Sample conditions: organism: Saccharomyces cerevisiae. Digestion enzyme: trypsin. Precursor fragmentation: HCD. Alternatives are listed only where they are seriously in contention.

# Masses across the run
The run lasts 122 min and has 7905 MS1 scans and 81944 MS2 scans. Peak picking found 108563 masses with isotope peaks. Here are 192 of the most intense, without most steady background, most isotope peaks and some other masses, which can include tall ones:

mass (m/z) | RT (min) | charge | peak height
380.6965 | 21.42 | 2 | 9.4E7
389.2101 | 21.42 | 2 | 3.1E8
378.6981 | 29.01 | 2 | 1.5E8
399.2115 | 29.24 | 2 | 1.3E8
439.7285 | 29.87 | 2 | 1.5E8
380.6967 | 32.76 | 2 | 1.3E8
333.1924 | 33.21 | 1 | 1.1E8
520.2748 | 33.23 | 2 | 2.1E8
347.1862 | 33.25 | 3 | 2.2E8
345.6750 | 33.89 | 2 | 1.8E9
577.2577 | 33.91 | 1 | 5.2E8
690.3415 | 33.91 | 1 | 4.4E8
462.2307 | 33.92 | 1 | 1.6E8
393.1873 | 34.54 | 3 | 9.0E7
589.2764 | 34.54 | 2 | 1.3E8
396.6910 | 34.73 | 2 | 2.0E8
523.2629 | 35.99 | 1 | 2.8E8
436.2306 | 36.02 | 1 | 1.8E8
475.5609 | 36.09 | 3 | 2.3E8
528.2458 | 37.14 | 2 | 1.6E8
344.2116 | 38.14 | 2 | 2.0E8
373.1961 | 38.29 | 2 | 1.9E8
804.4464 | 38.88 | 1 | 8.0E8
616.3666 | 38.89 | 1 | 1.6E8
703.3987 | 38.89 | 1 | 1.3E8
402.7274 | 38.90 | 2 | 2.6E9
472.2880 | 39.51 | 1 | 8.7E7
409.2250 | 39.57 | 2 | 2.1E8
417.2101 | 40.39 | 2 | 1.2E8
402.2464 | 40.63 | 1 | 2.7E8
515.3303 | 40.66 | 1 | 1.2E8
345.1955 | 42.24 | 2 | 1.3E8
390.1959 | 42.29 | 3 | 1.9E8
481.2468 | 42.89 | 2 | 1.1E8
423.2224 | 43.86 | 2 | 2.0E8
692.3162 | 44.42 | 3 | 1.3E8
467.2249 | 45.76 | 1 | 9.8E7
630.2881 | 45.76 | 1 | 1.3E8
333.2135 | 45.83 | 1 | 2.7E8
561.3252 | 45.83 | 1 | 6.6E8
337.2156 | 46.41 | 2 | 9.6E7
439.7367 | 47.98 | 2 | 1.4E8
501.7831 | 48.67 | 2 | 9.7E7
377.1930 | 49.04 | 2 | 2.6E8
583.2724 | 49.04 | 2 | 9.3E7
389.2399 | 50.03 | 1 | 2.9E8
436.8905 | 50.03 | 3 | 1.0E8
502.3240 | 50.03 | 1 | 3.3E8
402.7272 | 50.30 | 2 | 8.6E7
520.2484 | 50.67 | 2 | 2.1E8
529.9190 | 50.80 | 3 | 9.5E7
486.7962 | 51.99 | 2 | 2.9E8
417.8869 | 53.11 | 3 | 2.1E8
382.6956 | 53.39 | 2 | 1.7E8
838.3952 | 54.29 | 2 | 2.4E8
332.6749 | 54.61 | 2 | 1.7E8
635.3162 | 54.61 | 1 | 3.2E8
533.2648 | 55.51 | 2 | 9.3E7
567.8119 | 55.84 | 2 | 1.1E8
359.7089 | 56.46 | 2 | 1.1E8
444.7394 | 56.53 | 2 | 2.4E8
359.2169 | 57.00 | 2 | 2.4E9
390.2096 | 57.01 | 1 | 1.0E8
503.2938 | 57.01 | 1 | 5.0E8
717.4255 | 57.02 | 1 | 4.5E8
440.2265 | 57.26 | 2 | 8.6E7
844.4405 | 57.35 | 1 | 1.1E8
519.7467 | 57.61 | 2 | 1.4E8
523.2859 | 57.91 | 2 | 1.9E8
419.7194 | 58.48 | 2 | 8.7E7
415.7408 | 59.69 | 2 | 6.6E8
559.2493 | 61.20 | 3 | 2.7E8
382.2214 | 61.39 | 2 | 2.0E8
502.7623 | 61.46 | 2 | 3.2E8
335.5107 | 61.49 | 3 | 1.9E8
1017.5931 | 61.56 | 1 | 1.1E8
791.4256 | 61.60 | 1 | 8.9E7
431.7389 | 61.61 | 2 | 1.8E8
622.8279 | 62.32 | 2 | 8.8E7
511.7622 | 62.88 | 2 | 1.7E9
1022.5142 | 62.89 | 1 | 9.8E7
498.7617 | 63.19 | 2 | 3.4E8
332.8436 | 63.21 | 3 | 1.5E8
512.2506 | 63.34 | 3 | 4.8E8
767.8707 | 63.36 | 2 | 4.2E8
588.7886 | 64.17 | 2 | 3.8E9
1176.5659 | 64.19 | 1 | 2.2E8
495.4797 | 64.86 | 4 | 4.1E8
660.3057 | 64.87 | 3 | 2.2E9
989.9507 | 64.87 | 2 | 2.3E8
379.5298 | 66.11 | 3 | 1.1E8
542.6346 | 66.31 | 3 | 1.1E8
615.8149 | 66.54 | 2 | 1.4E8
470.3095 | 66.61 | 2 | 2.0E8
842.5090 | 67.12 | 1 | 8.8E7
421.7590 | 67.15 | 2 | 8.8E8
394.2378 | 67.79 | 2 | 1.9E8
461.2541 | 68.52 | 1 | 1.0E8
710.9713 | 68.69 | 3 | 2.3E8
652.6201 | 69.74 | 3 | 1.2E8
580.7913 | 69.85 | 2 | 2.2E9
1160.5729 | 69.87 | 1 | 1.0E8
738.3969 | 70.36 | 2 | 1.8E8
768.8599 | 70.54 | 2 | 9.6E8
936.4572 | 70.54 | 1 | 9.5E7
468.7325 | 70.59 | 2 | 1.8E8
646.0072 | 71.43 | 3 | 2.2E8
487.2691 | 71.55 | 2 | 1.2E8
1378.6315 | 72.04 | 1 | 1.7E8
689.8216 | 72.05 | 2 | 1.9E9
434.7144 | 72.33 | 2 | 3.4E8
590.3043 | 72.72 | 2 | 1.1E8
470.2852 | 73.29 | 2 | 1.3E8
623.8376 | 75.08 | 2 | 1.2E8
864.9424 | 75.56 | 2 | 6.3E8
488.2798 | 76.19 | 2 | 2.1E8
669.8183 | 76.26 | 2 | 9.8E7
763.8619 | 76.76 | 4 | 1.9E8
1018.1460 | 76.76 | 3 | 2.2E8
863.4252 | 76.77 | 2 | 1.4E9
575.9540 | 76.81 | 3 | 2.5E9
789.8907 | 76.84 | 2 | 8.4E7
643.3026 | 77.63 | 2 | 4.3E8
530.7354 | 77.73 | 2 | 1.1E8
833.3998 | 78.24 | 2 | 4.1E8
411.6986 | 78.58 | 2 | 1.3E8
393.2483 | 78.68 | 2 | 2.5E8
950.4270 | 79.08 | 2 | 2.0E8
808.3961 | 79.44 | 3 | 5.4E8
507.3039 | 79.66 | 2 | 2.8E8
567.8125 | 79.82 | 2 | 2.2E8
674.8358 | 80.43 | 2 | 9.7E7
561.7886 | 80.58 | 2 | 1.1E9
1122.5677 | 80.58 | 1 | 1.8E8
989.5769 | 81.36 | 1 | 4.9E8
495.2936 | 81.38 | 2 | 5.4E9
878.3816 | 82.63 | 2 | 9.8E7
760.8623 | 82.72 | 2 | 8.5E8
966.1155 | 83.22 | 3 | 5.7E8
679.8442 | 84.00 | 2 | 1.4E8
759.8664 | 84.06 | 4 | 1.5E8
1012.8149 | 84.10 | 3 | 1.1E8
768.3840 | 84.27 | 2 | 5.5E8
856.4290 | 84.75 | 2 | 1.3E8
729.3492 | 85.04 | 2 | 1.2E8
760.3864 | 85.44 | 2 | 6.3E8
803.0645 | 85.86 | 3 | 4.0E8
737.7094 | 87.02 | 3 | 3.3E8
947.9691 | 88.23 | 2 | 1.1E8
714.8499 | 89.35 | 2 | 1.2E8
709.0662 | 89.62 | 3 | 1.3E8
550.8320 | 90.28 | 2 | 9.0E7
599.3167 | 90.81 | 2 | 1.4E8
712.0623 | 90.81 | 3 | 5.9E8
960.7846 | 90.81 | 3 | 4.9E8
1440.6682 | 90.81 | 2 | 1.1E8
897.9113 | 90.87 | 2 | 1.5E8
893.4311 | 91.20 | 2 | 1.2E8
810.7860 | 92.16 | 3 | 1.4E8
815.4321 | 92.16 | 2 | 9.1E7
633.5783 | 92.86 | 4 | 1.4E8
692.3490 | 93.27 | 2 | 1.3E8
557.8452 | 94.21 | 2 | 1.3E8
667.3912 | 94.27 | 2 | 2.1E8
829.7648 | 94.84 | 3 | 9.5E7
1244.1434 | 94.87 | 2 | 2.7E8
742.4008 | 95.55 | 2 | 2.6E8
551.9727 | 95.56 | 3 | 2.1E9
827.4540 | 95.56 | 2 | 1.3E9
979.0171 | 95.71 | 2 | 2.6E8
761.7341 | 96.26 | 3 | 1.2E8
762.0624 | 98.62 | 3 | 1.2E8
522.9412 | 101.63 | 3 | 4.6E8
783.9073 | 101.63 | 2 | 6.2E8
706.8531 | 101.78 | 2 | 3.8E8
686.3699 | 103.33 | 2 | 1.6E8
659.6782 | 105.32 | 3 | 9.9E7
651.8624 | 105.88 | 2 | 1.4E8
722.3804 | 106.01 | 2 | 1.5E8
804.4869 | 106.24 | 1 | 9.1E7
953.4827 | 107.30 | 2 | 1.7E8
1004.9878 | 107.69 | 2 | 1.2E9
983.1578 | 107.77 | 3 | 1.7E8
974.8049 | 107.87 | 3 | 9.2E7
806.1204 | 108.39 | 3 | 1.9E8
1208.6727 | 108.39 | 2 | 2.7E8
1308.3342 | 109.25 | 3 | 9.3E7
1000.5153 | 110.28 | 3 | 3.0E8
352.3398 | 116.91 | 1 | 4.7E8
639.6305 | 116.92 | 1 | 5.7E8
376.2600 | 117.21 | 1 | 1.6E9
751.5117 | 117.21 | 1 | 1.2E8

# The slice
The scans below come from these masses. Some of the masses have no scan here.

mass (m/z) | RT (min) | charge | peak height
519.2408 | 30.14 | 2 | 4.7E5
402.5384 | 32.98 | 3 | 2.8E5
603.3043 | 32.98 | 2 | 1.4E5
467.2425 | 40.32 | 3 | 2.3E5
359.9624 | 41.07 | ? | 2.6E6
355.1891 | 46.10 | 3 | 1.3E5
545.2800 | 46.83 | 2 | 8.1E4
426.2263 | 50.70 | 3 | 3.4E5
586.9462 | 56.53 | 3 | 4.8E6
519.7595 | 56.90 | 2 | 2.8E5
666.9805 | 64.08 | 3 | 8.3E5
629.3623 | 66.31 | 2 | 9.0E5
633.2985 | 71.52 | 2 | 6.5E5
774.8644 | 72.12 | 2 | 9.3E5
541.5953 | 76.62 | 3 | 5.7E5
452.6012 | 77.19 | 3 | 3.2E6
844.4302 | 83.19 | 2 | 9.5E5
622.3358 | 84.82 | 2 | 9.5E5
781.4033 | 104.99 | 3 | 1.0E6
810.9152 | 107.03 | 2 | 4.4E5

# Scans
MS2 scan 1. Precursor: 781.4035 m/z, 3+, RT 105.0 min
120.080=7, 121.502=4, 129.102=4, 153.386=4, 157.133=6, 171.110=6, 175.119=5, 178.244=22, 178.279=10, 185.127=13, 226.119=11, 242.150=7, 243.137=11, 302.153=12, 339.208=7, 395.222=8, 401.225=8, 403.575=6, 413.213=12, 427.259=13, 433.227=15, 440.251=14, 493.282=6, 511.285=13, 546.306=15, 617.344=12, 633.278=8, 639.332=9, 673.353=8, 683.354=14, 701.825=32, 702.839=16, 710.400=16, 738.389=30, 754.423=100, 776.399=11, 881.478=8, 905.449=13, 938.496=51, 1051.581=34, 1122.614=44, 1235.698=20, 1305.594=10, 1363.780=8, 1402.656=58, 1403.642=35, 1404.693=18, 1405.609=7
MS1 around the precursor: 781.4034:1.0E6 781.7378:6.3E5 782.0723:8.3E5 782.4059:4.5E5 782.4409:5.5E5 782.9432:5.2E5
Top hit: LAIELGIMVPGEDVESYIHEK, 90%
Fragment annotation: 129.102 y1-H2O | 157.133 a2 | 185.127 b2 | 302.153 int(GIM) | 401.225 int(GIMV) | 413.213 y3 | 427.259 b4 | 701.825 y12²⁺ | 776.399 y6 | 905.449 y7 | 1305.594 y11 | 1402.656 y12

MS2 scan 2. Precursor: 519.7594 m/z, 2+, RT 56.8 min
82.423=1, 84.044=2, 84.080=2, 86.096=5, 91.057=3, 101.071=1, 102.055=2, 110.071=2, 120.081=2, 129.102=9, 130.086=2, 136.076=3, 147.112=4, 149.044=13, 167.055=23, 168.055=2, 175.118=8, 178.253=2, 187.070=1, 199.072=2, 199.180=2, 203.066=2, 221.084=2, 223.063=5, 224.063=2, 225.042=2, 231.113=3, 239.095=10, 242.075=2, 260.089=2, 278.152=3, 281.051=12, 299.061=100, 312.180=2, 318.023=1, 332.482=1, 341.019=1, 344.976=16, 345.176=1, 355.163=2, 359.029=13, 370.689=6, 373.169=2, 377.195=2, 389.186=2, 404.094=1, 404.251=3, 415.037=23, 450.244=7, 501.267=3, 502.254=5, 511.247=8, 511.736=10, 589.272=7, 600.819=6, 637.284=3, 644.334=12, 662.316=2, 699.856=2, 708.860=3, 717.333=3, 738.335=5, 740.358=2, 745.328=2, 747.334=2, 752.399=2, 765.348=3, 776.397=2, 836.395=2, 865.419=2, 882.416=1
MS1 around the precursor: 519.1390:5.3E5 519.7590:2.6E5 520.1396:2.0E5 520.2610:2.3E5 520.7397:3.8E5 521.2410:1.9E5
Top hit: RGYPDQFR, 90%
Fragment annotation: 84.044 imm Q-NH3 | 101.071 imm Q | 120.081 imm F | 136.076 imm Y | 175.118 y1 | 377.195 b3 | 450.244 y3 | 511.247 p-NH3²⁺ | 589.272 b5 | 662.316 y5 | 717.333 b6 | 882.416 y7

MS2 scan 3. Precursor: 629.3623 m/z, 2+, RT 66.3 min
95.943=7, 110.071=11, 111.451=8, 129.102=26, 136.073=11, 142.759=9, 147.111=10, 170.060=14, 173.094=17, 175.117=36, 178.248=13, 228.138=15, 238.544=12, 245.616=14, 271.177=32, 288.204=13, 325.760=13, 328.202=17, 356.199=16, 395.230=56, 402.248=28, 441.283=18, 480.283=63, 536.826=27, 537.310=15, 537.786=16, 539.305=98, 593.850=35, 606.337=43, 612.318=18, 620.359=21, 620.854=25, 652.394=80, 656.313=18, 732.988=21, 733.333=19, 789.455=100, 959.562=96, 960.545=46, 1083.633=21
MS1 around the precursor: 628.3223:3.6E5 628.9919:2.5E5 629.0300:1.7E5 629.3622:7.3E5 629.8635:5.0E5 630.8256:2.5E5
Top hit: AGGIGLHIHNIR, 99%
Fragment annotation: 110.071 imm H | 175.117 y1 | 228.138 int(NI) | 271.177 y2-NH3 | 288.204 y2 | 328.202 a5 | 356.199 b5 | 395.230 y6²⁺ | 402.248 y3 | 480.283 y8²⁺ | 536.826 y9²⁺ | 539.305 y4 | 593.850 y11²⁺ | 606.337 b7 | 620.359 p-H2O²⁺ | 620.854 p-NH3²⁺ | 652.394 y5 | 789.455 y6 | 959.562 y8

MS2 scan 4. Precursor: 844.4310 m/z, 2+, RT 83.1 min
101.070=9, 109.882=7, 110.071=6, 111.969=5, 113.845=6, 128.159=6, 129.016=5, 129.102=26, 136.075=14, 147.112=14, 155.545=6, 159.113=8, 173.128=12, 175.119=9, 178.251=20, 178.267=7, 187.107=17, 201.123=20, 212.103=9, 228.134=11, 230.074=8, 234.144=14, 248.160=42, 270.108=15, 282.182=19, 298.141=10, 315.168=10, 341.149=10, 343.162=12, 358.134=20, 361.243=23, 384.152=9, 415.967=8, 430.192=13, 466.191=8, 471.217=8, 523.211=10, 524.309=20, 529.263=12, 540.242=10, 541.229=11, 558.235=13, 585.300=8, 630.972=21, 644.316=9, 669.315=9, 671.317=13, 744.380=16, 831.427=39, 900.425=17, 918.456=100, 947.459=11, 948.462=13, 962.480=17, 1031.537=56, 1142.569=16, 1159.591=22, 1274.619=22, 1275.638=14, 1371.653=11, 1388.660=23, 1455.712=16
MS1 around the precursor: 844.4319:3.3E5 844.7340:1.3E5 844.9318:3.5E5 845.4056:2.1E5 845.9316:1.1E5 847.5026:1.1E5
Top hit: VSLNDQISSGYYITK, 99%
Fragment annotation: 101.070 imm Q | 129.102 y1-H2O | 136.075 imm Y | 147.112 y1 | 159.113 a2 | 173.128 int(SL-CO) | 187.107 b2 | 201.123 int(SL) | 228.134 int(LN) | 230.074 int(ND) | 248.160 y2 | 282.182 b3-H2O | 343.162 int(LND) | 358.134 int(NDQ) | 361.243 y3 | 384.152 int(GYY) | 430.192 int(SLND) | 471.217 int(LNDQ) | 524.309 y4 | 529.263 b5 | 744.380 y6 | 831.427 y7 | 918.456 y8 | 1031.537 y9 | 1142.569 y10-NH3 | 1159.591 y10 | 1274.619 y11 | 1371.653 y12-NH3 | 1388.660 y12

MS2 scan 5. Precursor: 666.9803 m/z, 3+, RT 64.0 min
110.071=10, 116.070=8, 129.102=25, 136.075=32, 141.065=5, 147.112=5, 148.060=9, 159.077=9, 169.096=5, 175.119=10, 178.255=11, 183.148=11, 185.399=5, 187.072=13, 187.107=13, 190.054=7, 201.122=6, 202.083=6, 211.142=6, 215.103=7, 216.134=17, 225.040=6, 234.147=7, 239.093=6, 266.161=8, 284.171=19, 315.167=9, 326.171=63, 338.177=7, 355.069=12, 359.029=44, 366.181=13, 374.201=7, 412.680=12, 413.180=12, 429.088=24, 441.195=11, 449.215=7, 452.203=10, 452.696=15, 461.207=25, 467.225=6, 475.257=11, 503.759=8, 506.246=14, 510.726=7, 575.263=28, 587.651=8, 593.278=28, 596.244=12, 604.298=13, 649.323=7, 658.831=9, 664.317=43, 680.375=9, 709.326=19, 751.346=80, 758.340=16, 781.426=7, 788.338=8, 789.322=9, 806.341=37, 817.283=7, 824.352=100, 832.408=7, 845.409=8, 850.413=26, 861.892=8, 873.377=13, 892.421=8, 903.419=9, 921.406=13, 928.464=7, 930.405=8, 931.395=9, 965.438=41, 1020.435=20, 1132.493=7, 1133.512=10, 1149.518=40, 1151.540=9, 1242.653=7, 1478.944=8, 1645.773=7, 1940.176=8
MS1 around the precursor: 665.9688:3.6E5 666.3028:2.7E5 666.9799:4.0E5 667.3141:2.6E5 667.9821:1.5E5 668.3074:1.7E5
Top hit: EVHTNQDPLDVSASKTEE, 99%
Fragment annotation: 110.071 imm H | 141.065 int(SA-H2O) | 148.060 y1 | 159.077 int(SA) | 169.096 int(VS-H2O) | 183.148 int(PL-CO) | 187.107 int(VS) | 201.122 a2 | 211.142 int(PL) | 215.103 int(DV) | 216.134 int(SK) | 326.171 int(DPL) | 366.181 b3 | 374.201 int(SASK) | 412.680 b7²⁺ | 413.180 b7²⁺ iso1 | 441.195 int(DPLD) | 449.215 b4-H2O | 452.203 b8-H2O²⁺ | 452.696 b8-NH3²⁺ | 461.207 b8²⁺ | 467.225 b4 | 506.246 y4 | 575.263 b10²⁺ | 593.278 y5 | 664.317 y6 | 709.326 b6 | 751.346 y7 | 758.340 y14-NH3²⁺ | 806.341 b7-H2O | 824.352 b7 | 832.408 y8-H2O | 850.413 y8 | 921.406 b8 | 965.438 y9 | 1132.493 b10-NH3 | 1149.518 b10

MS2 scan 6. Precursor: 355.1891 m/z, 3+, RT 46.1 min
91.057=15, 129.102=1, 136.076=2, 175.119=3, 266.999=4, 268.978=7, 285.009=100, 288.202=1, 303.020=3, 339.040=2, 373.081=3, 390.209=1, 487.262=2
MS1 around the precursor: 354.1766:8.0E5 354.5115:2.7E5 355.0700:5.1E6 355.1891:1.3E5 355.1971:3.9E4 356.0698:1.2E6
Top hit: AKDYVPSQR, 90%
Fragment annotation: 136.076 imm Y | 175.119 y1 | 390.209 y3 | 487.262 y4

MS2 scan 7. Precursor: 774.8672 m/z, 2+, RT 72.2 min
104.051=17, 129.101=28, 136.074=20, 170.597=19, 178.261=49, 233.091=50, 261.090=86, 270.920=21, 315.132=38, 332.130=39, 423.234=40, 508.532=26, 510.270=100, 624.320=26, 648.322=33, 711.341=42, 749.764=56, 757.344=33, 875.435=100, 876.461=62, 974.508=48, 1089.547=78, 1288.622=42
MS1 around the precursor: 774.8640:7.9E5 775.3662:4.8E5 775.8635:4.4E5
Top hit: MEAQDVVQDDALSK, 90%
Fragment annotation: 104.051 imm M | 129.101 y1-H2O | 233.091 a2 | 261.090 b2 | 315.132 int(AQD) | 332.130 b3 | 648.322 y6 | 875.435 y8 | 974.508 y9 | 1089.547 y10 | 1288.622 y12

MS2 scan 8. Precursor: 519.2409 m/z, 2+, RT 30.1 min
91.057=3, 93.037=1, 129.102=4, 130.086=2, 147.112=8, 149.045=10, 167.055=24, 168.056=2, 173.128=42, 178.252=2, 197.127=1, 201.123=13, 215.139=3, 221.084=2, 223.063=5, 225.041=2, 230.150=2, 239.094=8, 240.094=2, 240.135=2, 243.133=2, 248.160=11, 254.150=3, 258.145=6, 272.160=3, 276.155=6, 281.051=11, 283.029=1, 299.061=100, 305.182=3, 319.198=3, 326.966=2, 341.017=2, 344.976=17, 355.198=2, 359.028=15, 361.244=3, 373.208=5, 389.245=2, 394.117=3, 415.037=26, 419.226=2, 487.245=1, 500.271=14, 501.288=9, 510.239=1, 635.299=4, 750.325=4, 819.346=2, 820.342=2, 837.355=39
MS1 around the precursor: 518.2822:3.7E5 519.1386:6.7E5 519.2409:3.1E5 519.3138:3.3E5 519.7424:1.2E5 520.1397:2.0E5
Top hit: TVSDSENSAK, 99%
Fragment annotation: 129.102 y1-H2O | 130.086 y1-NH3 | 147.112 y1 | 173.128 a2 | 201.123 b2 | 305.182 y3 | 419.226 y4 | 510.239 p-H2O²⁺ | 635.299 y6 | 750.325 y7 | 819.346 y8-H2O | 837.355 y8

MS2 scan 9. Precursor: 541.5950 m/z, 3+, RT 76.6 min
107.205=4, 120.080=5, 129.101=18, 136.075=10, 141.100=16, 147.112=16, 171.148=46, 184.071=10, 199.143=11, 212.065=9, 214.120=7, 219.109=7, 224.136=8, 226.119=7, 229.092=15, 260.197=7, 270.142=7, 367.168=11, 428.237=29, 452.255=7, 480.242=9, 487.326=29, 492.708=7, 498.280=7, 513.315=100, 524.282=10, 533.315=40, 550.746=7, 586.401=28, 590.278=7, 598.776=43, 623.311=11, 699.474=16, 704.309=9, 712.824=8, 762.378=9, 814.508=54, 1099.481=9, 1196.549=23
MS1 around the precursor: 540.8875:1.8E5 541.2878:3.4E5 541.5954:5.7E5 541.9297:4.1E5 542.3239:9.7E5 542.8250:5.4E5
Top hit: VVNNPN(+0.98)NWHWVDK, 30%; or VVNNPNN(+0.98)WHWVDK, 30%
The fragments leave the site open.
Fragment annotation for the first candidate: 129.101 y1-H2O | 147.112 y1 | 171.148 a2 | 199.143 b2 | 524.282 b5 | 598.776 y9²⁺ | 704.309 y11-NH3²⁺ | 712.824 y11²⁺ | 1099.481 y8 | 1196.549 y9

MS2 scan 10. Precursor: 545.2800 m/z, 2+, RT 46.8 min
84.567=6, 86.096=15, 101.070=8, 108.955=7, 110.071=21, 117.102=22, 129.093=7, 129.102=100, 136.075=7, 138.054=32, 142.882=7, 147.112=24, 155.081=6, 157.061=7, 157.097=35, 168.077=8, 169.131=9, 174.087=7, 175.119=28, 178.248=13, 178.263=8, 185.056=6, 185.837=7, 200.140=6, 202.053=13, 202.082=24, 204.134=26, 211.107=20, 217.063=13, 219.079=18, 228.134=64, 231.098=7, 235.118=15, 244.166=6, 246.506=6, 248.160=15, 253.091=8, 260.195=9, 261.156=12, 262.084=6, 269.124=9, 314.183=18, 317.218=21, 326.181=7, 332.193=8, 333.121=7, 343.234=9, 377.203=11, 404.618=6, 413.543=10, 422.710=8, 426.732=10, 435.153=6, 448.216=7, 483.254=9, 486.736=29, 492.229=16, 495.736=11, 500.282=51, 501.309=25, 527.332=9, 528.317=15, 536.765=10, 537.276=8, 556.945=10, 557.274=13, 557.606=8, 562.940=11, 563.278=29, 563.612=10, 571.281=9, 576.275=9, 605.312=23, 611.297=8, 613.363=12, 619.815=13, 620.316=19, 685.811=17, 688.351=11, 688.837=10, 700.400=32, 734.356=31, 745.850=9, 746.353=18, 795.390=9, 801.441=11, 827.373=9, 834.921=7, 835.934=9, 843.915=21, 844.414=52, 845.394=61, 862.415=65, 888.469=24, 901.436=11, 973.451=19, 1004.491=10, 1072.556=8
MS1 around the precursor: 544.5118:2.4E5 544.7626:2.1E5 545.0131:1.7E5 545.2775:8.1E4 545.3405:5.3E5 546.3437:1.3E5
Top hit: SNSTSLPAANK, 99%
Fragment annotation: 86.096 imm L/I | 129.102 y1-H2O | 147.112 y1 | 174.087 a2 | 185.056 b2-NH3 | 202.082 b2 | 261.156 y2 | 314.183 y3-H2O | 332.193 y3 | 483.254 y5-NH3 | 500.282 y5 | 536.765 p-NH3²⁺ | 613.363 y6 | 700.400 y7 | 801.441 y8 | 888.469 y9
Probably co-isolated: VQQELDETK [z=2] - 228.134 b2 | 248.160 y2 | 377.203 y3 | 492.229 y4 | 605.312 y5 | 734.356 y6 | 862.415 y7

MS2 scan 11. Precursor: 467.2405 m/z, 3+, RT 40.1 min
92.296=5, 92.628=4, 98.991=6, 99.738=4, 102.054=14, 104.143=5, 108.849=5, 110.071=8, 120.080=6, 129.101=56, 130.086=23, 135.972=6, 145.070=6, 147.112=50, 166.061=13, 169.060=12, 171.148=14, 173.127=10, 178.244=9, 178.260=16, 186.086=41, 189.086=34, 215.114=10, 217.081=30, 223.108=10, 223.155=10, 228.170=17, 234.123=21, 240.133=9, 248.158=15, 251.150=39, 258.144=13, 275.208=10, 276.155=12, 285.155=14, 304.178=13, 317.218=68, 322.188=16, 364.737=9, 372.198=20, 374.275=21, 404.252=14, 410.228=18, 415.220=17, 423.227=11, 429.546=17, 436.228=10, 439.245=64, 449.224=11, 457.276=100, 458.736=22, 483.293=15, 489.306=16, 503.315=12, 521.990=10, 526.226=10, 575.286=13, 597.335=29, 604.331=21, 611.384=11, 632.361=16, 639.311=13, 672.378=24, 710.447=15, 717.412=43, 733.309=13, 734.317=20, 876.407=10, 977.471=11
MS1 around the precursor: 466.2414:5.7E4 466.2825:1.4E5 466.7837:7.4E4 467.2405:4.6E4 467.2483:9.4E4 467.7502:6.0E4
Top hit: LHATTDEEVKEK, 99%
Fragment annotation: 102.054 imm E | 110.071 imm H | 129.101 y1-H2O | 130.086 y1-NH3 | 147.112 y1 | 223.155 a2 | 251.150 b2 | 258.144 y2-H2O | 276.155 y2 | 304.178 b3-H2O | 322.188 b3 | 372.198 y6-H2O²⁺ | 404.252 y3 | 423.227 b4 | 429.546 y11³⁺ | 503.315 y4 | 575.286 y10²⁺ | 632.361 y5 | 639.311 b6 | 977.471 y8

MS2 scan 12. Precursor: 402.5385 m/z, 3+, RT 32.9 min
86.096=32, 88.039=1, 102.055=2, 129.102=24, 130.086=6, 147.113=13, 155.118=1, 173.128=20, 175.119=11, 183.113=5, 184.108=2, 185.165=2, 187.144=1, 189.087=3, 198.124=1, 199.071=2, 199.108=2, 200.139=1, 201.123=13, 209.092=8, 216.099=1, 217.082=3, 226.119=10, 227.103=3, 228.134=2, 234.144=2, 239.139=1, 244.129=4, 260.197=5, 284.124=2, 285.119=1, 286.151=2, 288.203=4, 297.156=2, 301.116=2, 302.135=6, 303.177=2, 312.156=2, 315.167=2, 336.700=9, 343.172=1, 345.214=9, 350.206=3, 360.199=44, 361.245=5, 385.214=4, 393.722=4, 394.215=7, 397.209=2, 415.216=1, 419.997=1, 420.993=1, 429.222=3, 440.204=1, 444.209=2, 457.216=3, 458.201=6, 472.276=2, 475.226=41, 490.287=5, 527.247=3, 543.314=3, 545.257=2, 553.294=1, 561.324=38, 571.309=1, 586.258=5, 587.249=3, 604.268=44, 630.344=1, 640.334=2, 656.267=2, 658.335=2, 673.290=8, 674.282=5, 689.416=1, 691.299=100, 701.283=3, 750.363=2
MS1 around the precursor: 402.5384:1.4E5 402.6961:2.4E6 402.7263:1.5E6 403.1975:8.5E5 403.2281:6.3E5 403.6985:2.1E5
Top hit: IVNEASDKDSK, 90%
Fragment annotation: 86.096 imm L/I | 88.039 imm D | 102.055 imm E | 129.102 y1-H2O | 130.086 y1-NH3 | 147.113 y1 | 185.165 a2 | 234.144 y2 | 239.139 y4²⁺ | 429.222 b8²⁺ | 440.204 y8²⁺ | 750.363 y7

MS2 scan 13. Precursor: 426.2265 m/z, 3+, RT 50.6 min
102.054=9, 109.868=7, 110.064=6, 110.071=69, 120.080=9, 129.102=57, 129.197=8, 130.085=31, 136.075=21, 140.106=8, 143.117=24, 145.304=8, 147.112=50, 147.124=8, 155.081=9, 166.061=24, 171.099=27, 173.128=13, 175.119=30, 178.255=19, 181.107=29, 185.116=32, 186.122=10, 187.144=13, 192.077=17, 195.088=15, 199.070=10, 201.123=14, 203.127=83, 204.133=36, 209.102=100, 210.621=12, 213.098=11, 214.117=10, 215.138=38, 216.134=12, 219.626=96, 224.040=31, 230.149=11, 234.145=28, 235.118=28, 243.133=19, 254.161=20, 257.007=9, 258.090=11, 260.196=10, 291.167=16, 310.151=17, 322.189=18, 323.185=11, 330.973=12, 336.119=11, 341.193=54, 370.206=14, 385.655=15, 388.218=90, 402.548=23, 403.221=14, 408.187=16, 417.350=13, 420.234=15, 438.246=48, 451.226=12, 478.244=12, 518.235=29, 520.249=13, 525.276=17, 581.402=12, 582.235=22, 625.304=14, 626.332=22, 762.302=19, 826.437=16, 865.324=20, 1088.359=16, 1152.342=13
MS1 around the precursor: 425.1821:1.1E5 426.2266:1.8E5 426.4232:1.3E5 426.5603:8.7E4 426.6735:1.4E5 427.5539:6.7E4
Top hit: AHLESLTHPGSK, 99%
Fragment annotation: 102.054 imm E | 110.071 imm H | 129.102 y1-H2O | 130.085 y1-NH3 | 147.112 y1 | 181.107 a2 | 209.102 b2 | 216.134 y2-H2O | 234.145 y2 | 291.167 y3 | 322.189 b3 | 370.206 y7²⁺ | 388.218 y4 | 402.548 y11³⁺ | 451.226 b4 | 478.244 y9²⁺ | 520.249 b5-H2O | 525.276 y5 | 626.332 y6 | 826.437 y8

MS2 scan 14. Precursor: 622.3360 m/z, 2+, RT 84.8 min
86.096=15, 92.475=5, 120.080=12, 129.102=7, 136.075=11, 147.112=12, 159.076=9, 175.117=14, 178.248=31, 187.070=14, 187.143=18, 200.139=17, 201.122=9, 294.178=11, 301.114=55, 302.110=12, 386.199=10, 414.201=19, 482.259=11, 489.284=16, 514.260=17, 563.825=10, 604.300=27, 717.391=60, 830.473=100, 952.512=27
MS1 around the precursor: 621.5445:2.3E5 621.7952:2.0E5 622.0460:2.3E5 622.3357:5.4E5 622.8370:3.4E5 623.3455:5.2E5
Top hit: DANILIDTVNR, 99%
Fragment annotation: 86.096 imm L/I | 159.076 a2 | 175.117 y1 | 187.070 b2 | 201.122 int(TV) | 301.114 b3 | 414.201 b4 | 489.284 y4 | 604.300 y5 | 717.391 y6 | 830.473 y7

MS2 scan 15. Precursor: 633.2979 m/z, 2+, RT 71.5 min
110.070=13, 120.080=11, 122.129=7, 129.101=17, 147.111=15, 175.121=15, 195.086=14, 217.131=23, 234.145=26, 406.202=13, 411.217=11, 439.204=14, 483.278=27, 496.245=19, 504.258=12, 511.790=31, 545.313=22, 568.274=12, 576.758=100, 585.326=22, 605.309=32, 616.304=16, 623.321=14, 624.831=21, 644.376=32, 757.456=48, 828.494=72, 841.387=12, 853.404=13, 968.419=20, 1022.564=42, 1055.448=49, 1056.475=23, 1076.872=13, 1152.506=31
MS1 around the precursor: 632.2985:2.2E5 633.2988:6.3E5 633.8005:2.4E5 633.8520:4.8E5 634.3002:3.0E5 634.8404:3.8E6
Top hit: IPSDEEVFDSK, 99%
Fragment annotation: 120.080 imm F | 129.101 y1-H2O | 147.111 y1 | 234.145 y2 | 496.245 y4 | 576.758 y10²⁺ | 853.404 y7 | 968.419 y8 | 1055.448 y9 | 1152.506 y10

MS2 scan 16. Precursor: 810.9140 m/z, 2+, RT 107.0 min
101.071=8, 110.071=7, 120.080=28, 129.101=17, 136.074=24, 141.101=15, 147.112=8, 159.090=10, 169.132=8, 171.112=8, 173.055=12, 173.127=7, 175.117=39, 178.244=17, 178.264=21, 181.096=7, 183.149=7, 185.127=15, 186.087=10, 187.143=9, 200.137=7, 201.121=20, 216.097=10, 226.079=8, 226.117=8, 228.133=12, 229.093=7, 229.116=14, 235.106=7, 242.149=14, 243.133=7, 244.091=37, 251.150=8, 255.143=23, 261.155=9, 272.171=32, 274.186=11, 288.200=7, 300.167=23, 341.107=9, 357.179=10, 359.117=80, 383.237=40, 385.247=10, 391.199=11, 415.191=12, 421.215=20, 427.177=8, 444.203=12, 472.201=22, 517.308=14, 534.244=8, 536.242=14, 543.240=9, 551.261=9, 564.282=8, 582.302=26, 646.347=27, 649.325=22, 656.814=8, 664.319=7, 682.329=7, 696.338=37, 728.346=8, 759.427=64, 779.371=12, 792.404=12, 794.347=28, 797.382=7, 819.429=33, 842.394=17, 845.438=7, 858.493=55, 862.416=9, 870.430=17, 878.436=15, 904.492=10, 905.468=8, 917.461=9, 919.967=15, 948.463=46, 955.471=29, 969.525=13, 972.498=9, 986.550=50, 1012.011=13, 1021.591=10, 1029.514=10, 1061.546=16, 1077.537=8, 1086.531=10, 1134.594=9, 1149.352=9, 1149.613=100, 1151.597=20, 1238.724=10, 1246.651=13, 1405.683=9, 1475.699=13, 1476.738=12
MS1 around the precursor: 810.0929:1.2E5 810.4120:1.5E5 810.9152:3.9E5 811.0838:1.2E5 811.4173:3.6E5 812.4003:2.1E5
Top hit: DGADIYQVLEQTIR, 99%
Fragment annotation: 101.071 imm Q | 136.074 imm Y | 173.055 b2 | 175.117 y1 | 216.097 a3 | 226.079 b3-H2O | 244.091 b3 | 288.200 y2 | 341.107 b4-H2O | 359.117 b4 | 444.203 a5 | 472.201 b5 | 517.308 y4 | 646.347 y5 | 759.427 y6 | 858.493 y7 | 969.525 y8-NH3 | 986.550 y8 | 1149.613 y9

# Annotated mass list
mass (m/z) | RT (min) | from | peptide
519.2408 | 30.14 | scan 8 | TVSDSENSAK
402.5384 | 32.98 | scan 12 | IVNEASDKDSK
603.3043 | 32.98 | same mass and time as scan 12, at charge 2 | IVNEASDKDSK
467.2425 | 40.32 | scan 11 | LHATTDEEVKEK
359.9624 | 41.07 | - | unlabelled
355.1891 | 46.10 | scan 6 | AKDYVPSQR
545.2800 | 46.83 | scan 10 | SNSTSLPAANK
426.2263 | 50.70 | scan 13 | AHLESLTHPGSK
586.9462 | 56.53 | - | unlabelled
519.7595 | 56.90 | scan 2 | RGYPDQFR
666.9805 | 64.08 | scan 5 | EVHTNQDPLDVSASKTEE
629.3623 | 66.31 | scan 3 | AGGIGLHIHNIR
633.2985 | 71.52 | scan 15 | IPSDEEVFDSK
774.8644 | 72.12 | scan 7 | MEAQDVVQDDALSK
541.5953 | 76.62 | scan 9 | VVNNPN(+0.98)NWHWVDK (only a guess)
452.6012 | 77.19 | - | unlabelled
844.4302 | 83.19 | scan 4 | VSLNDQISSGYYITK
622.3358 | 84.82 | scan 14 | DANILIDTVNR
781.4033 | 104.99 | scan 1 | LAIELGIMVPGEDVESYIHEK
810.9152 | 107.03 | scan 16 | DGADIYQVLEQTIR